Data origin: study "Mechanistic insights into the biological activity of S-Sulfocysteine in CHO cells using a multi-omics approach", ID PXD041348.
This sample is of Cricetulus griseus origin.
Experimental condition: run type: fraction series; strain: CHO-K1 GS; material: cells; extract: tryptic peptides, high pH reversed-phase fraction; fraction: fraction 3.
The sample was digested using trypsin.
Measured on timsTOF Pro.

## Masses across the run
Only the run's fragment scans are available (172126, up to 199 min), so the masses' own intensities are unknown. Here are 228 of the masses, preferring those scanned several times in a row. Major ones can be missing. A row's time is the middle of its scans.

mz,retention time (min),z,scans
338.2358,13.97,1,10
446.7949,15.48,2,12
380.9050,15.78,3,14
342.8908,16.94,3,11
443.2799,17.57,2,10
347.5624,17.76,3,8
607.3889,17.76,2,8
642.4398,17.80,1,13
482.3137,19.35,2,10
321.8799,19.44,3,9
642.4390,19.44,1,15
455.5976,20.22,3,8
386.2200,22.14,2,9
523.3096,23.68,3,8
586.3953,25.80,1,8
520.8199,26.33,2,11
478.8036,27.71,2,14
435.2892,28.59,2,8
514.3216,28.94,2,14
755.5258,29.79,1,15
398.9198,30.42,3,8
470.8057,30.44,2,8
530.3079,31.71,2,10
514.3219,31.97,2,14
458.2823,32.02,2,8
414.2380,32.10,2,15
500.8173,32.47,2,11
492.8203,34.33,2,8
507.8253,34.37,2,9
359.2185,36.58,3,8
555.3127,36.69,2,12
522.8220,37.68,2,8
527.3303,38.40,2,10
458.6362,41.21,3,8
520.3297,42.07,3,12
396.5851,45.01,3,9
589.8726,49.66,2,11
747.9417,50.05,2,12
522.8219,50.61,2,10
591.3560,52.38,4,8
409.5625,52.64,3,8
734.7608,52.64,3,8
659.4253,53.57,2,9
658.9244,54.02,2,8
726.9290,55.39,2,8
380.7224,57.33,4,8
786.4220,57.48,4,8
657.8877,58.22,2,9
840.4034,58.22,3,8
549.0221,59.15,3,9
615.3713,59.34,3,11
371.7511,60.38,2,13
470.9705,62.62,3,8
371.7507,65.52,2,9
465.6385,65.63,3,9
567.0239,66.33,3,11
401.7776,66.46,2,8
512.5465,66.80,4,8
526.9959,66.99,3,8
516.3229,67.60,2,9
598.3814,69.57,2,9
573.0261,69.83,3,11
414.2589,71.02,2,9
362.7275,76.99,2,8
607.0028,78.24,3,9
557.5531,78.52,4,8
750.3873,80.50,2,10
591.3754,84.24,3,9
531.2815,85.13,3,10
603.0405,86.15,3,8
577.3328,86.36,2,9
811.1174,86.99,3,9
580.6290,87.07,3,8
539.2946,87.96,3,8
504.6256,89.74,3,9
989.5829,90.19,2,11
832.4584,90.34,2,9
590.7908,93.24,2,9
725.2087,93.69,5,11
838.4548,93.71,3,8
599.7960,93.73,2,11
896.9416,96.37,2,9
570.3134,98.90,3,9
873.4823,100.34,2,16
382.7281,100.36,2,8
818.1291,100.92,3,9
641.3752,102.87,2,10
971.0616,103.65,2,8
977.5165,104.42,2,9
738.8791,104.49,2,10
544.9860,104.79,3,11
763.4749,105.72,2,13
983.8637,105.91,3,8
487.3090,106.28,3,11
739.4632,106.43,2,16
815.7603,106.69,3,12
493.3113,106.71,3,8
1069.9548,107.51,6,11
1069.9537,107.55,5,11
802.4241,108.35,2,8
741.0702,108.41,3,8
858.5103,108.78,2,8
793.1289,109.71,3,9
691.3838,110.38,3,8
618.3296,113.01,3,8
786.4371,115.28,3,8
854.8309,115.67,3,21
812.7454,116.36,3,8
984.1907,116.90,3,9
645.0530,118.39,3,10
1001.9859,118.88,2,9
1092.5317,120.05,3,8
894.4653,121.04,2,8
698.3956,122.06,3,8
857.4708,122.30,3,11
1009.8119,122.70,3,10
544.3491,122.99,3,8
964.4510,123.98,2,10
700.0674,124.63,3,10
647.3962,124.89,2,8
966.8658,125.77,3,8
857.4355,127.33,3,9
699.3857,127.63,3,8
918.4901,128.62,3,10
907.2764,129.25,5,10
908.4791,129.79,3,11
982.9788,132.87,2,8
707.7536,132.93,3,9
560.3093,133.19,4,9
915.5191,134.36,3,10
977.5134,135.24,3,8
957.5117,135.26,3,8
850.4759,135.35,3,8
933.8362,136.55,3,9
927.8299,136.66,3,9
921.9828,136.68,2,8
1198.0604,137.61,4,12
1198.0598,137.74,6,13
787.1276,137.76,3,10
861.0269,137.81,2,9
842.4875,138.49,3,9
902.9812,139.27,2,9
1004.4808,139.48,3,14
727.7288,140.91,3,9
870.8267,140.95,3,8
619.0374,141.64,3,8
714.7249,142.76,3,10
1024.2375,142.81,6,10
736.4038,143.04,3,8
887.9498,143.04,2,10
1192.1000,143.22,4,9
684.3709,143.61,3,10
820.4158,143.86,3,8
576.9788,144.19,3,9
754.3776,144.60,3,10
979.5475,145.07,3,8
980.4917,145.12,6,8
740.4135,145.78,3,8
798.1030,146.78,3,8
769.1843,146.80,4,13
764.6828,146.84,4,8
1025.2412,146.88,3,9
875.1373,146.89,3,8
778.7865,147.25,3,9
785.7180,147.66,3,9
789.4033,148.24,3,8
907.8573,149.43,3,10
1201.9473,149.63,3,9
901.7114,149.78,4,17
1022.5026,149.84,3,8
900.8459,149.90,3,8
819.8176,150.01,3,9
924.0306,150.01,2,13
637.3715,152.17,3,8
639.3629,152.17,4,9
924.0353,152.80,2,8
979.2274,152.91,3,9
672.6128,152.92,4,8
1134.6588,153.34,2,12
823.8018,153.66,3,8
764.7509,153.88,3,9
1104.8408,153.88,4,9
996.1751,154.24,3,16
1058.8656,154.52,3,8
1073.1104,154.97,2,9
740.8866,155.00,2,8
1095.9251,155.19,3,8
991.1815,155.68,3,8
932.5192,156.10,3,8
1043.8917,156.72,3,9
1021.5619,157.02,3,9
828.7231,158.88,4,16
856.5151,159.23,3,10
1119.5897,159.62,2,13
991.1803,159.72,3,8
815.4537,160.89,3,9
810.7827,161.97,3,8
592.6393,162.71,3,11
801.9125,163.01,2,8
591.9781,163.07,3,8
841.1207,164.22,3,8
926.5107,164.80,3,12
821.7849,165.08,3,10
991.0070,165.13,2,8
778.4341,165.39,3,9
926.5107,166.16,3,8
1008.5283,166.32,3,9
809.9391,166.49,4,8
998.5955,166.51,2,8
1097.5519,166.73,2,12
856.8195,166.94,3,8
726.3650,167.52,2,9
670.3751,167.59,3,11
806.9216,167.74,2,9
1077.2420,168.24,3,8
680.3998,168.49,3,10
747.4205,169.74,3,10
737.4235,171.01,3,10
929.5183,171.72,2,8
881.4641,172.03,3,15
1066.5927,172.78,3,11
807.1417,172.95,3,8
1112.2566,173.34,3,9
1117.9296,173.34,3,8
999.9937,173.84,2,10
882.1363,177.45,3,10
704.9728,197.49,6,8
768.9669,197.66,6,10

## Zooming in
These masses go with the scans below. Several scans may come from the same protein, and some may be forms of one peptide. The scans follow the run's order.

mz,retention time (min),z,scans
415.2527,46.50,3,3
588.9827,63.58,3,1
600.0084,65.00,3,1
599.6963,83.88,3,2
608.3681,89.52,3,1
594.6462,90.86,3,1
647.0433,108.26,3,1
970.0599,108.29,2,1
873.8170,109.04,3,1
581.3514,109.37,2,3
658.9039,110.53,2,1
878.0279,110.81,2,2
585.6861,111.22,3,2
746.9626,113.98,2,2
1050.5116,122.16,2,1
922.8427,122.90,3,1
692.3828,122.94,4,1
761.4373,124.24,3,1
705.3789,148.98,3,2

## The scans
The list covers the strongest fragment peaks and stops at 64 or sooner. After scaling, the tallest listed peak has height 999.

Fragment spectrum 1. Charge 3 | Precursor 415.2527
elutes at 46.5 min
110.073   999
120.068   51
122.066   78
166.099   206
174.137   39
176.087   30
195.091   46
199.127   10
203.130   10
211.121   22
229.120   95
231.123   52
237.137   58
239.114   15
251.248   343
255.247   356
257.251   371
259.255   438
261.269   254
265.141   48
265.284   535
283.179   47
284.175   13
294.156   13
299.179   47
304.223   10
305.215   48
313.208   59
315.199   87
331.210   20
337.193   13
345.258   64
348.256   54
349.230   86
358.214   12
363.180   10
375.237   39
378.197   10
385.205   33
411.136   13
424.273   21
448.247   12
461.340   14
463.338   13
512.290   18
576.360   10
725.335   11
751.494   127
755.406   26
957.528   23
Assignment: [TMTpro]-AISGVHTVR
Confidence in the match: probable
From: protein-synthesizing GTPase (Eif2s3, G3HQ45)
Fragment ions: 110.073 = immonium H, 348.256 = a1, 305.215 = cleaved tag, 375.237 = y3, 755.406 = y7, 512.290 = y4, 461.340 = a2, 294.156 = int. GVH, 358.214 = y3-NH3, 576.360 = b3

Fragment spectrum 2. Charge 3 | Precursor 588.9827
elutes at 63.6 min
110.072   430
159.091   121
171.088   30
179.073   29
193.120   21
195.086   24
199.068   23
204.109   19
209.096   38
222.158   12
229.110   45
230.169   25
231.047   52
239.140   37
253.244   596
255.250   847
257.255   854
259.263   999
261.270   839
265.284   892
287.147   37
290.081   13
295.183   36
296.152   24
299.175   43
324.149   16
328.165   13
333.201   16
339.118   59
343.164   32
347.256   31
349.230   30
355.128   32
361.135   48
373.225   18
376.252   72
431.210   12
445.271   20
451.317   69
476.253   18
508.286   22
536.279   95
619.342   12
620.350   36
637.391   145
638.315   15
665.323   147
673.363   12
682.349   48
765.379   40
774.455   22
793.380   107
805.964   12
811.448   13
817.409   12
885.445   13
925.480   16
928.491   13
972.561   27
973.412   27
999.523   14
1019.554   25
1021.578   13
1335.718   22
Assignment: [TMTpro]-AC[Carbamidomethyl]EQPTHWK[TMTpro]
Confidence in the match: confident
From: GDP-fucose protein O-fucosyltransferase 2 (Pofut2, A0A8C2MWH8)
Fragment ions: 110.072 = immonium H, 665.323 = b3, 637.391 = y2, 159.091 = immonium W, 793.380 = b4, 536.279 = b2, 376.252 = b1, 451.317 = y1, 972.561 = y5, 508.286 = a2, 774.455 = y3

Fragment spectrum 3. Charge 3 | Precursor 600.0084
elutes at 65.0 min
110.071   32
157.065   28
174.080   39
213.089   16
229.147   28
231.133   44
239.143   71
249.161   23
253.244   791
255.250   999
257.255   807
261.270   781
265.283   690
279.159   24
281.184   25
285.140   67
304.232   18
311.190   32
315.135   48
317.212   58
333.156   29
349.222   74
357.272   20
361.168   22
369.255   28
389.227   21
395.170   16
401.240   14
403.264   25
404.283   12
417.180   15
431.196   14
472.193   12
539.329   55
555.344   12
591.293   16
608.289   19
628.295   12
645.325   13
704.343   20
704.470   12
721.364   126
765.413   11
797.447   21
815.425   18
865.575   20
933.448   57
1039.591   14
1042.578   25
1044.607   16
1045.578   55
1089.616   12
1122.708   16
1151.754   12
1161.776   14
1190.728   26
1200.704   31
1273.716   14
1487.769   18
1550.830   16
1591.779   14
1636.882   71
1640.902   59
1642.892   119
Assignment: [TMTpro]-K[TMTpro]QPDITNSMR
Confidence in the match: probable
From: Short transient receptor potential channel 3 (I79_018644, G3I5A0)
Fragment ions: 721.364 = y6, 933.448 = y8, 539.329 = b4²⁺, 369.255 = b1²⁺, 1190.728 = b5, 865.575 = b2, 704.343 = y6-NH3, 608.289 = y5

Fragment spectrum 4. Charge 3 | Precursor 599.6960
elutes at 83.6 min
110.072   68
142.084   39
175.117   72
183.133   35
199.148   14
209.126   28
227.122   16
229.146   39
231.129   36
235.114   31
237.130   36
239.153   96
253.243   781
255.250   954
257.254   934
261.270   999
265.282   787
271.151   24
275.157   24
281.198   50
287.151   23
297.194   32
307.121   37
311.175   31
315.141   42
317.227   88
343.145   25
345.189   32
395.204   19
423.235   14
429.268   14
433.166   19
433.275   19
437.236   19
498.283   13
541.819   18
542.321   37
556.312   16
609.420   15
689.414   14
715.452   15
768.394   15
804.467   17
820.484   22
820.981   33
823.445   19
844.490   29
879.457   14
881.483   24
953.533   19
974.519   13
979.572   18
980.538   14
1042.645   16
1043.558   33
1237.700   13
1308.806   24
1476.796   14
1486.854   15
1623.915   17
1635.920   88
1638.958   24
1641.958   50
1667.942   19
Assignment: [TMTpro]-K[TMTpro]SEELLSQVR
Confidence in the match: possible
From: Centrosomal protein of 55 kDa (A0A8C2M3T8), if the peptide is right
Fragment ions: 175.117 = y1, 844.490 = y7, 1308.806 = b6, 541.819 = b4²⁺, 715.452 = y6, 689.414 = b7-H2O²⁺

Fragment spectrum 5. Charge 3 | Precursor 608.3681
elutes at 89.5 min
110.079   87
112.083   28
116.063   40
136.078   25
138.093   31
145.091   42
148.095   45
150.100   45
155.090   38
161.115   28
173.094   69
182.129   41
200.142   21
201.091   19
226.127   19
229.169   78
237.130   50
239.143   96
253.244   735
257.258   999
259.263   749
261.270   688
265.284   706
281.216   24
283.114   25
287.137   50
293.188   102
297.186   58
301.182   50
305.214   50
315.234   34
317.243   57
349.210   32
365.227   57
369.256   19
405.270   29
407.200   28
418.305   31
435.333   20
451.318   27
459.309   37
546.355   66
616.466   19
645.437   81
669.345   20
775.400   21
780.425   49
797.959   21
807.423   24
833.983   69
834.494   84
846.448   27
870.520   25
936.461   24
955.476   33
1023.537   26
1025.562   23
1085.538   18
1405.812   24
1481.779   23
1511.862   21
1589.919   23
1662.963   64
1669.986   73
Assignment: [TMTpro]-IQVLEAEREK[TMTpro]
Confidence in the match: probable
From: Centrosomal protein of 55 kDa (A0A8C2M3T8)
Fragment ions: 645.437 = b3, 546.355 = b2, 418.305 = b1, 451.318 = y1, 870.520 = b5-NH3, 1405.812 = y9

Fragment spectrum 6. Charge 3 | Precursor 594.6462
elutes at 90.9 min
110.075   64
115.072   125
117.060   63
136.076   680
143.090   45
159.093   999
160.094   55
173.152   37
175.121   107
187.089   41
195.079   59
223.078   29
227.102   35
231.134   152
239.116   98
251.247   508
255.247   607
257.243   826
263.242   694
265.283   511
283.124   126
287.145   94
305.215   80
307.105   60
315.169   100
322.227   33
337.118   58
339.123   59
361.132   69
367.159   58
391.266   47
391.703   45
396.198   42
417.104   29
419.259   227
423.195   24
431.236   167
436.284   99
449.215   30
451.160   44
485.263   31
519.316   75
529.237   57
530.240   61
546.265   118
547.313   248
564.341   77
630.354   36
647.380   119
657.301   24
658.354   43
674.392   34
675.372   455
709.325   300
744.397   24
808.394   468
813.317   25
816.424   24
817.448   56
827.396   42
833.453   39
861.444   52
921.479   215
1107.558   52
Assignment: [TMTpro]-NQQWLVYDQQR
Confidence in the match: confident
From: Centrosomal protein of 55 kDa (A0A8C2M3T8)
Fragment ions: 159.093 = immonium W, 136.076 = immonium Y, 808.394 = y6, 675.372 = b3, 709.325 = y5, 547.313 = b2, 419.259 = b1, 921.479 = y7, 431.236 = y3, 647.380 = a3, 546.265 = y4, 175.121 = y1, 305.215 = cleaved tag, 519.316 = a2, 529.237 = y4-NH3, 1107.558 = y8, 861.444 = b4, 391.266 = a1, 658.354 = b3-NH3, 833.453 = a4

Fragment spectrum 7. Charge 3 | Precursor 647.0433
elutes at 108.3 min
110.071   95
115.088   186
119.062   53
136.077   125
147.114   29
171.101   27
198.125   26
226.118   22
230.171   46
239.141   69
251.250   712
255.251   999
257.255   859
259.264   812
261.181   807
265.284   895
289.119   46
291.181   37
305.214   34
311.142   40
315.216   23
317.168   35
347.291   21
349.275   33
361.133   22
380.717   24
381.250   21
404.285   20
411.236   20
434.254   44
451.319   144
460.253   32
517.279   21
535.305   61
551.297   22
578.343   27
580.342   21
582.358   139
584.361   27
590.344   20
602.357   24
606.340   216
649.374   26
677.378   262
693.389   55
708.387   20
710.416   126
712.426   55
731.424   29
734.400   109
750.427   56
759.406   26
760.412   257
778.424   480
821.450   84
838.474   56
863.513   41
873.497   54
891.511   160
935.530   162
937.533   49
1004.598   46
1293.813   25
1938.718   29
Assignment: [TMTpro]-ETAATLLPQQMK[TMTpro]
Confidence in the match: confident
From: Centrosomal protein of 55 kDa (A0A8C2M3T8)
Fragment ions: 778.424 = b5, 677.378 = b4, 760.412 = b5-H2O, 606.340 = b3, 935.530 = y5, 891.511 = b6, 451.319 = y1, 582.358 = y2, 710.416 = y3, 821.450 = y4-NH3, 535.305 = b2, 750.427 = a5, 838.474 = y4, 693.389 = y3-NH3, 873.497 = b6-H2O, 1004.598 = b7, 434.254 = b1, 863.513 = a6, 305.214 = cleaved tag, 578.343 = a3

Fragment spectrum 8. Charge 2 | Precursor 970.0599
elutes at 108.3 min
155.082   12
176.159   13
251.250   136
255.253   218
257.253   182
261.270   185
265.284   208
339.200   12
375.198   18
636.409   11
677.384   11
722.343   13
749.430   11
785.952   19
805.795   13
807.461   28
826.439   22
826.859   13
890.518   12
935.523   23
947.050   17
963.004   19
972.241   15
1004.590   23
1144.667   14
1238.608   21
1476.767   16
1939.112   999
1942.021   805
The same neutral mass as scan 7, at another charge and at about the same time. Shared peaks include scan 7's b4, b7 and y5.
Assignment: [TMTpro]-ETAATLLPQQMK[TMTpro]
Confidence in the match: possible
From: Centrosomal protein of 55 kDa (A0A8C2M3T8), if the peptide is right
Fragment ions: 1939.112 = precursor, 1004.590 = b7, 935.523 = y5, 1144.667 = y7-NH3, 677.384 = b4

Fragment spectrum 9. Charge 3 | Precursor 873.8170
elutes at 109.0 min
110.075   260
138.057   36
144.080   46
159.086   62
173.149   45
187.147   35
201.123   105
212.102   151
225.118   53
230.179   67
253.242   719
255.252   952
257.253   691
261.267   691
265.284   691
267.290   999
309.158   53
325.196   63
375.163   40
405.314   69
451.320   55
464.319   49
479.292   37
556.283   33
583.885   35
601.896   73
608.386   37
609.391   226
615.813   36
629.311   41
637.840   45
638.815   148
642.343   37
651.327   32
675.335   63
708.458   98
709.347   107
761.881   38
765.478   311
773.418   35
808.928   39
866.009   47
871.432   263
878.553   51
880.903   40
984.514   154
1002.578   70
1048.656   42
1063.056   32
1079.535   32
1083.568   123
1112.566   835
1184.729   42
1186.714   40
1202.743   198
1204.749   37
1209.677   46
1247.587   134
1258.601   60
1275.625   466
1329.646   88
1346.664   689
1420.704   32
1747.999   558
Assignment: [TMTpro]-AEHNDLQYAAPGGLIGVGTK[TMTpro]
Confidence in the match: confident
From: protein-synthesizing GTPase (Eif2s3, G3HQ45)
Fragment ions: 1112.566 = b7, 1346.664 = b9, 1275.625 = b8, 765.478 = y5, 871.432 = b5, 609.391 = y3, 1202.743 = y10, 984.514 = b6, 212.102 = int. PGG, 709.347 = b10²⁺, 708.458 = y4, 1329.646 = b9-NH3, 1258.601 = b8-NH3, 451.320 = y1, 878.553 = y6, 866.009 = y15-H2O²⁺, 1048.656 = y8, 1184.729 = y10-H2O, 629.311 = b8-H2O²⁺, 642.343 = b3

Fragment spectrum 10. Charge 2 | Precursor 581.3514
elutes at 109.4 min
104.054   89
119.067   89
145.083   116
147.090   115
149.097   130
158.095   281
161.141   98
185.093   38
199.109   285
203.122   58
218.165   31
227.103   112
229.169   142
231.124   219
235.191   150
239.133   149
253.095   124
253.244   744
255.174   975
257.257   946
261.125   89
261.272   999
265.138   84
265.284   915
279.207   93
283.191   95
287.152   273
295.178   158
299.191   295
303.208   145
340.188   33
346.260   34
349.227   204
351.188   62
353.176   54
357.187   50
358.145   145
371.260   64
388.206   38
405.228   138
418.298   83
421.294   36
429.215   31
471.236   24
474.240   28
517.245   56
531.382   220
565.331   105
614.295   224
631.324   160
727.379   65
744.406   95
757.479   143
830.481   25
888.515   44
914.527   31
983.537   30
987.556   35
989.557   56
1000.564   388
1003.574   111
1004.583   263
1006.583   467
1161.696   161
Assignment: [TMTpro]-LLPEMVR
Confidence in the match: probable
From: GDP-fucose protein O-fucosyltransferase 2 (Pofut2, A0A8C2MWH8)
Fragment ions: 158.095 = y1-NH3, 614.295 = y5-NH3, 531.382 = b2, 1161.696 = precursor, 631.324 = y5, 757.479 = b4, 405.228 = y3, 744.406 = y6, 104.054 = immonium M, 418.298 = b1, 727.379 = y6-NH3, 517.245 = y4-NH3, 888.515 = b5

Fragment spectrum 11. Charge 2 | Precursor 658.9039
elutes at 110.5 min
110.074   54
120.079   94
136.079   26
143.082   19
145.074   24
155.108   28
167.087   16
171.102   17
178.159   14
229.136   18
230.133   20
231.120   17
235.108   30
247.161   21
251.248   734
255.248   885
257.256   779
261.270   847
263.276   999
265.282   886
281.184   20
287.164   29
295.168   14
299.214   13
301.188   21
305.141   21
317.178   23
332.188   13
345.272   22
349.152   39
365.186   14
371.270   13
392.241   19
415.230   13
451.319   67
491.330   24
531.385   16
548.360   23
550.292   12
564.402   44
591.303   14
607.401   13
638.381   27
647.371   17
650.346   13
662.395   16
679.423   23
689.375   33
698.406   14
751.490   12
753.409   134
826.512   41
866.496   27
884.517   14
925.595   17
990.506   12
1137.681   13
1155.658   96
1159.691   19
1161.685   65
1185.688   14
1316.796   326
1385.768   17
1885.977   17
Assignment: no reliable match

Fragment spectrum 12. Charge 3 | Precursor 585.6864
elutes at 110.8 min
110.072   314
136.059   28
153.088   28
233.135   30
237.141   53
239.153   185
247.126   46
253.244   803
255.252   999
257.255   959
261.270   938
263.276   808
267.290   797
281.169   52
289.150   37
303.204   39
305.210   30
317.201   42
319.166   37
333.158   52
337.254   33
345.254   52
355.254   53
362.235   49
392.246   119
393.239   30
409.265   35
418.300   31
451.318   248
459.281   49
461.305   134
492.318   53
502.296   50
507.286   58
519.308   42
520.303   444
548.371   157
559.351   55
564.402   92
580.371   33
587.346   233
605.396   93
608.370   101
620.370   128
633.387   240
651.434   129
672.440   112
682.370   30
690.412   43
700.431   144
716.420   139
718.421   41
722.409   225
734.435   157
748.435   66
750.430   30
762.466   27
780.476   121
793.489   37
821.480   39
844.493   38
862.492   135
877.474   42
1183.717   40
Assignment: [TMTpro]-SQITQLESLK[TMTpro]
Confidence in the match: confident
From: Centrosomal protein of 55 kDa (A0A8C2M3T8)
Fragment ions: 520.303 = b2, 451.318 = y1, 633.387 = b3, 734.435 = b4, 716.420 = b4-H2O, 862.492 = b5, 651.434 = y3, 780.476 = y4, 392.246 = b1, 605.396 = a3, 564.402 = y2, 502.296 = b2-H2O, 762.466 = y4-H2O

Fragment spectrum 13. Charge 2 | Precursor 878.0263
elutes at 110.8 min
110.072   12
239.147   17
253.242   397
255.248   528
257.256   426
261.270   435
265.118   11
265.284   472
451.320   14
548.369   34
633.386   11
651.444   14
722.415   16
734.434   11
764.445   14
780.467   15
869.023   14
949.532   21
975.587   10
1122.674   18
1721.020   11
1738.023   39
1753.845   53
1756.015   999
The same neutral mass as scan 12, in a different charge state and at about the same time. The peaks in common include that scan's b3, b4, y1, y3 and y4.
Assignment: [TMTpro]-SQITQLESLK[TMTpro]
Confidence in the match: probable
From: Centrosomal protein of 55 kDa (A0A8C2M3T8)
Fragment ions: 1122.674 = y7, 780.467 = y4, 869.023 = precursor-H2O²⁺, 451.320 = y1, 651.444 = y3, 633.386 = b3, 734.434 = b4, 975.587 = b6

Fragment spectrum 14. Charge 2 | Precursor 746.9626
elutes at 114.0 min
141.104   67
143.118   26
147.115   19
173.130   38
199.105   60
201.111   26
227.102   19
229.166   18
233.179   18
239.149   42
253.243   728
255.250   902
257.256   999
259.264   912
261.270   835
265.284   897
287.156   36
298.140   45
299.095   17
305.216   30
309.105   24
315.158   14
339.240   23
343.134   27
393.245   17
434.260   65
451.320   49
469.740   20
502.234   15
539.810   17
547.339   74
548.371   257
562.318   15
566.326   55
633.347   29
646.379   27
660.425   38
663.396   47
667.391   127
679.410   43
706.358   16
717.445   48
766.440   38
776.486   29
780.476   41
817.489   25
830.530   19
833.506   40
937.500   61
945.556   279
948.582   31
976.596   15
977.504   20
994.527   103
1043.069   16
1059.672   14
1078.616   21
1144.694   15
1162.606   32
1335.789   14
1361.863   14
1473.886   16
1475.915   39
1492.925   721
Assignment: [TMTpro]-EILGLDPK[TMTpro]
Confidence in the match: probable
From: GDP-fucose protein O-fucosyltransferase 2 (Pofut2, A0A8C2MWH8)
Fragment ions: 1492.925 = precursor, 945.556 = b6, 548.371 = y2, 547.339 = b2, 434.260 = b1, 451.320 = y1, 717.445 = b4, 663.396 = y3, 833.506 = y5, 660.425 = b3, 305.216 = cleaved tag, 776.486 = y4, 646.379 = y3-NH3, 830.530 = b5, 1059.672 = y7
Another precursor seems to contribute: [TMTpro]-FNISNGGPAPEAITDK[TMTpro], 3+, precursor 747.08. Ions: 566.326 = b2, 667.391 = y3, 679.410 = b3, 766.440 = b4, 780.476 = y4, 937.500 = b6, 994.527 = b7

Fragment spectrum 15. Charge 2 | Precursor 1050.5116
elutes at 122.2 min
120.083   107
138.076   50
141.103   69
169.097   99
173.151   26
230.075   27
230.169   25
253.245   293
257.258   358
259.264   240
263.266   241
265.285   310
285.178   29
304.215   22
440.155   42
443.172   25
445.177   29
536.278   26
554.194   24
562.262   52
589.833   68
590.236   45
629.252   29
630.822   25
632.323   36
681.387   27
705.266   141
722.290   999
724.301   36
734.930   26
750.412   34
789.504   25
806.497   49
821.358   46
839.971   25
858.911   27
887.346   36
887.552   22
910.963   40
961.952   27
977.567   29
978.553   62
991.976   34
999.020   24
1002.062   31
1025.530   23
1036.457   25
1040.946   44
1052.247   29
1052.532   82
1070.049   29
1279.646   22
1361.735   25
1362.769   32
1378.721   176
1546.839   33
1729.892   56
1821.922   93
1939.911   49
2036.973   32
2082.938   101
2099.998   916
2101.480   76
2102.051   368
Assignment: [TMTpro]-AC[Carbamidomethyl]TLNLSQSVPANC[Carbamidomethyl]FN
Confidence in the match: likely
From: Centrosomal protein of 55 kDa (A0A8C2M3T8), if the peptide is right
Fragment ions: 722.290 = y6, 2099.998 = precursor, 1378.721 = b10, 705.266 = y6-NH3, 120.083 = immonium F, 821.358 = y7, 590.236 = int. PANC[Carbamidomethyl]F, 440.155 = y3, 750.412 = b4, 1546.839 = b12, 536.278 = b2, 1036.457 = y9, 554.194 = y4, 1279.646 = b9

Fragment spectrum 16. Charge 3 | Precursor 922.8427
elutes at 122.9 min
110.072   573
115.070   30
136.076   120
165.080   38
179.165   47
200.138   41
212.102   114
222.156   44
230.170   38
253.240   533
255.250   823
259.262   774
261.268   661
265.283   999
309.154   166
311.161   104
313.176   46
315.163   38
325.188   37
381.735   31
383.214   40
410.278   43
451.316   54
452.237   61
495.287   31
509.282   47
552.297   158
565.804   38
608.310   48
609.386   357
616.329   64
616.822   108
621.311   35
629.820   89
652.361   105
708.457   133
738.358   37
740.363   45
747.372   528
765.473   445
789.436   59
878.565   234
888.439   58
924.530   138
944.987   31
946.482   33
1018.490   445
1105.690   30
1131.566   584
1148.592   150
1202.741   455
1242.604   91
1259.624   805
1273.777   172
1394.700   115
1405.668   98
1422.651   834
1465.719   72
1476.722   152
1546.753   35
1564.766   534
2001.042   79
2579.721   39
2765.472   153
Relative to scan 9, the neutral mass is about 147.08 Da heavier. The peaks in common include scan 9's y1, y3, y4, y5, y6 and y10. Shifted by that mass: that scan's b3 to 789.436 (b4 here), b5 to 1018.490 (b6 here), b6 to 1131.566 (b7 here), b7 to 1259.624 (b8 here).
Assignment: [TMTpro]-FAEHNDLQYAAPGGLIGVGTK[TMTpro]
Confidence in the match: confident
From: protein-synthesizing GTPase (Eif2s3, G3HQ45)
Fragment ions: 1259.624 = b8, 1131.566 = b7, 110.072 = immonium H, 1564.766 = b11, 747.372 = b10²⁺, 1202.741 = y10, 1018.490 = b6, 765.473 = y5, 609.386 = y3, 878.565 = y6, 1273.777 = y11, 1476.722 = b10-NH3, 708.457 = y4, 136.076 = immonium Y, 212.102 = int. PGG, 652.361 = b3, 1405.668 = b9-NH3, 1242.604 = b8-NH3, 452.237 = b5²⁺, 789.436 = b4, 888.439 = b14²⁺, 451.316 = y1, 315.163 = int. GVGT, 738.358 = b10-H2O²⁺, 325.188 = int. PGGL, 1546.753 = b11-H2O, 621.311 = b8-H2O²⁺, 944.987 = b15²⁺, 1105.690 = y9

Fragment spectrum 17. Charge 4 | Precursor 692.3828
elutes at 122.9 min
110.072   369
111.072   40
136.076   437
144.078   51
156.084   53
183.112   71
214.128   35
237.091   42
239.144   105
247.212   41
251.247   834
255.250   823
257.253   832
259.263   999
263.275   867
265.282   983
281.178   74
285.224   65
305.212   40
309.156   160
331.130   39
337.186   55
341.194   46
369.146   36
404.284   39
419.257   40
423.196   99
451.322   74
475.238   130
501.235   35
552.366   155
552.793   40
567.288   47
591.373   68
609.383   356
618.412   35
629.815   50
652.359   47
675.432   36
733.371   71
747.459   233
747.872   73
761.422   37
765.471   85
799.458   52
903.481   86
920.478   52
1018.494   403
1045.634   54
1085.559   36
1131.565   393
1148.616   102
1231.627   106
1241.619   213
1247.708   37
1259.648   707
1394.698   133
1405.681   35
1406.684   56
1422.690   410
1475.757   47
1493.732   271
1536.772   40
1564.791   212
Same neutral mass as scan 16, in a different charge state and at about the same time. The peaks in common include that scan's b3, b6, b7, b8, b11, y1, y3 and y5.
Assignment: [TMTpro]-FAEHNDLQYAAPGGLIGVGTK[TMTpro]
Confidence in the match: confident
From: protein-synthesizing GTPase (Eif2s3, G3HQ45)
Fragment ions: 1259.648 = b8, 136.076 = immonium Y, 1422.690 = b9, 1018.494 = b6, 1131.565 = b7, 110.072 = immonium H, 609.383 = y3, 1493.732 = b10, 747.459 = y5-H2O, 1241.619 = b8-H2O, 1564.791 = b11, 552.366 = y2, 1394.698 = a9, 903.481 = b5, 765.471 = y5, 451.322 = y1, 591.373 = y3-H2O, 1406.684 = b9-NH3 isotope, 652.359 = b3, 1536.772 = a11, 305.212 = cleaved tag, 1405.681 = b9-NH3, 501.235 = b6-NH3²⁺

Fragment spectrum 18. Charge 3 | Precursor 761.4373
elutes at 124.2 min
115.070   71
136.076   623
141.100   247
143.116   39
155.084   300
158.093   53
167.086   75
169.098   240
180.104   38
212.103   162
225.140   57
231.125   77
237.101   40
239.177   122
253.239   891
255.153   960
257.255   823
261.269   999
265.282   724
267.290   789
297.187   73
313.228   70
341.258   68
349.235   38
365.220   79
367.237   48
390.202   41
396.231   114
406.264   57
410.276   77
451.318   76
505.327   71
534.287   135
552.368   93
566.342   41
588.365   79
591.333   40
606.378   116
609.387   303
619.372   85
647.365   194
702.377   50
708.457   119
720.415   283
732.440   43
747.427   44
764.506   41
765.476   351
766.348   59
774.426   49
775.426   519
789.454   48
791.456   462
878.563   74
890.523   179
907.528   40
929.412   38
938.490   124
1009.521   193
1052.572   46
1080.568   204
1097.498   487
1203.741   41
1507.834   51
Relative to scan 9, this peptide measures about 337.14 Da lighter. Recurring here: that scan's y1, y3, y4, y5 and y6. Moved by the same mass: that scan's b5 to 534.287 (b2 here), b6 to 647.365 (b3 here), b7 to 775.426 (b4 here), b8 to 938.490 (b5 here), b9 to 1009.521 (b6 here).
Assignment: [TMTpro]-NDLQYAAPGGLIGVGTK[TMTpro]
Confidence in the match: confident
From: protein-synthesizing GTPase (Eif2s3, G3HQ45)
Fragment ions: 136.076 = immonium Y, 775.426 = b4, 765.476 = y5, 609.387 = y3, 1080.568 = b7, 647.365 = b3, 1009.521 = b6, 212.103 = int. PGG, 534.287 = b2, 938.490 = b5, 708.457 = y4, 552.368 = y2, 619.372 = a3, 451.318 = y1, 878.563 = y6, 1052.572 = a7, 747.427 = a4

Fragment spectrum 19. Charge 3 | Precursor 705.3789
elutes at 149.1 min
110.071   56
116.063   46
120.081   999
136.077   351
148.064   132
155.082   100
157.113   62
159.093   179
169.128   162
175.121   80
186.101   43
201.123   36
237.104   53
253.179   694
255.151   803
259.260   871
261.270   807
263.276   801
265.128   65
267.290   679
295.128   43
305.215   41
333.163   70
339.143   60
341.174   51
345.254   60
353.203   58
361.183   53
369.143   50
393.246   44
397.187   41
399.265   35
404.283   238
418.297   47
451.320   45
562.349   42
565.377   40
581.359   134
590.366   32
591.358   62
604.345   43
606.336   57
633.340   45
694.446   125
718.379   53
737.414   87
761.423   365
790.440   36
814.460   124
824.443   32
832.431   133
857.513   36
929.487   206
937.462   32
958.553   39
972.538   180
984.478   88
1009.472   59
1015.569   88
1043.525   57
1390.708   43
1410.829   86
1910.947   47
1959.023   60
Assignment: [TMTpro]-YLLYDVNPPEGFNLR
Confidence in the match: confident
From: GDP-fucose protein O-fucosyltransferase 2 (Pofut2, A0A8C2MWH8)
Fragment ions: 120.081 = immonium F, 136.077 = immonium Y, 929.487 = y8, 972.538 = b5, 581.359 = b2, 832.431 = y7, 694.446 = b3, 175.121 = y1, 1043.525 = y9, 606.336 = y5, 305.215 = cleaved tag, 857.513 = b4

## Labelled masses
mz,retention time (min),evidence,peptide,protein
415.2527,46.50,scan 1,[TMTpro]-AISGVHTVR,Eif2s3
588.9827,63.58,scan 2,[TMTpro]-AC[Carbamidomethyl]EQPTHWK[TMTpro],Pofut2
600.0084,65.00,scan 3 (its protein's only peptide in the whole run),[TMTpro]-K[TMTpro]QPDITNSMR,Short transient receptor potential channel 3 (G3I5A0) (rests on one peptide)
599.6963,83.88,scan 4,[TMTpro]-K[TMTpro]SEELLSQVR (uncertain),"Centrosomal protein of 55 kDa (A0A8C2M3T8), if the peptide is right"
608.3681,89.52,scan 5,[TMTpro]-IQVLEAEREK[TMTpro],Centrosomal protein of 55 kDa (A0A8C2M3T8)
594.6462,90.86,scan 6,[TMTpro]-NQQWLVYDQQR,Centrosomal protein of 55 kDa (A0A8C2M3T8)
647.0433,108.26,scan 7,[TMTpro]-ETAATLLPQQMK[TMTpro],Centrosomal protein of 55 kDa (A0A8C2M3T8)
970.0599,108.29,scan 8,[TMTpro]-ETAATLLPQQMK[TMTpro] (uncertain),"Centrosomal protein of 55 kDa (A0A8C2M3T8), if the peptide is right"
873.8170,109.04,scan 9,[TMTpro]-AEHNDLQYAAPGGLIGVGTK[TMTpro],Eif2s3
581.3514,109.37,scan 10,[TMTpro]-LLPEMVR,Pofut2
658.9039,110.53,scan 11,unknown,-
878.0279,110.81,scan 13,[TMTpro]-SQITQLESLK[TMTpro],Centrosomal protein of 55 kDa (A0A8C2M3T8)
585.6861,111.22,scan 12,[TMTpro]-SQITQLESLK[TMTpro],Centrosomal protein of 55 kDa (A0A8C2M3T8)
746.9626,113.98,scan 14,[TMTpro]-EILGLDPK[TMTpro],Pofut2
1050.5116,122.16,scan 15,[TMTpro]-AC[Carbamidomethyl]TLNLSQSVPANC[Carbamidomethyl]FN (uncertain),"Centrosomal protein of 55 kDa (A0A8C2M3T8), if the peptide is right"
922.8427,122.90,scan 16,[TMTpro]-FAEHNDLQYAAPGGLIGVGTK[TMTpro],Eif2s3
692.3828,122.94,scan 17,[TMTpro]-FAEHNDLQYAAPGGLIGVGTK[TMTpro],Eif2s3
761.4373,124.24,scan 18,[TMTpro]-NDLQYAAPGGLIGVGTK[TMTpro],Eif2s3
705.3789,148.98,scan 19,[TMTpro]-YLLYDVNPPEGFNLR,Pofut2

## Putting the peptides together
- Scans 1, 9, 16, 17 and 18: 4 peptides of protein-synthesizing GTPase (Eif2s3, G3HQ45). These scans cover residues 60-68 and 322-342 of its 472 residues.
- Scans 2, 10, 14 and 19: 4 peptides of GDP-fucose protein O-fucosyltransferase 2 (Pofut2, A0A8C2MWH8). These scans cover residues 45-59, 345-351, 398-405 and 418-426 of its 429 residues.
- Scans 5, 6, 7, 12 and 13: 4 peptides of Centrosomal protein of 55 kDa (A0A8C2M3T8). These scans cover residues 63-72, 181-191, 210-221 and 388-397 of its 518 residues. Scans 4, 8 and 15 may belong here too.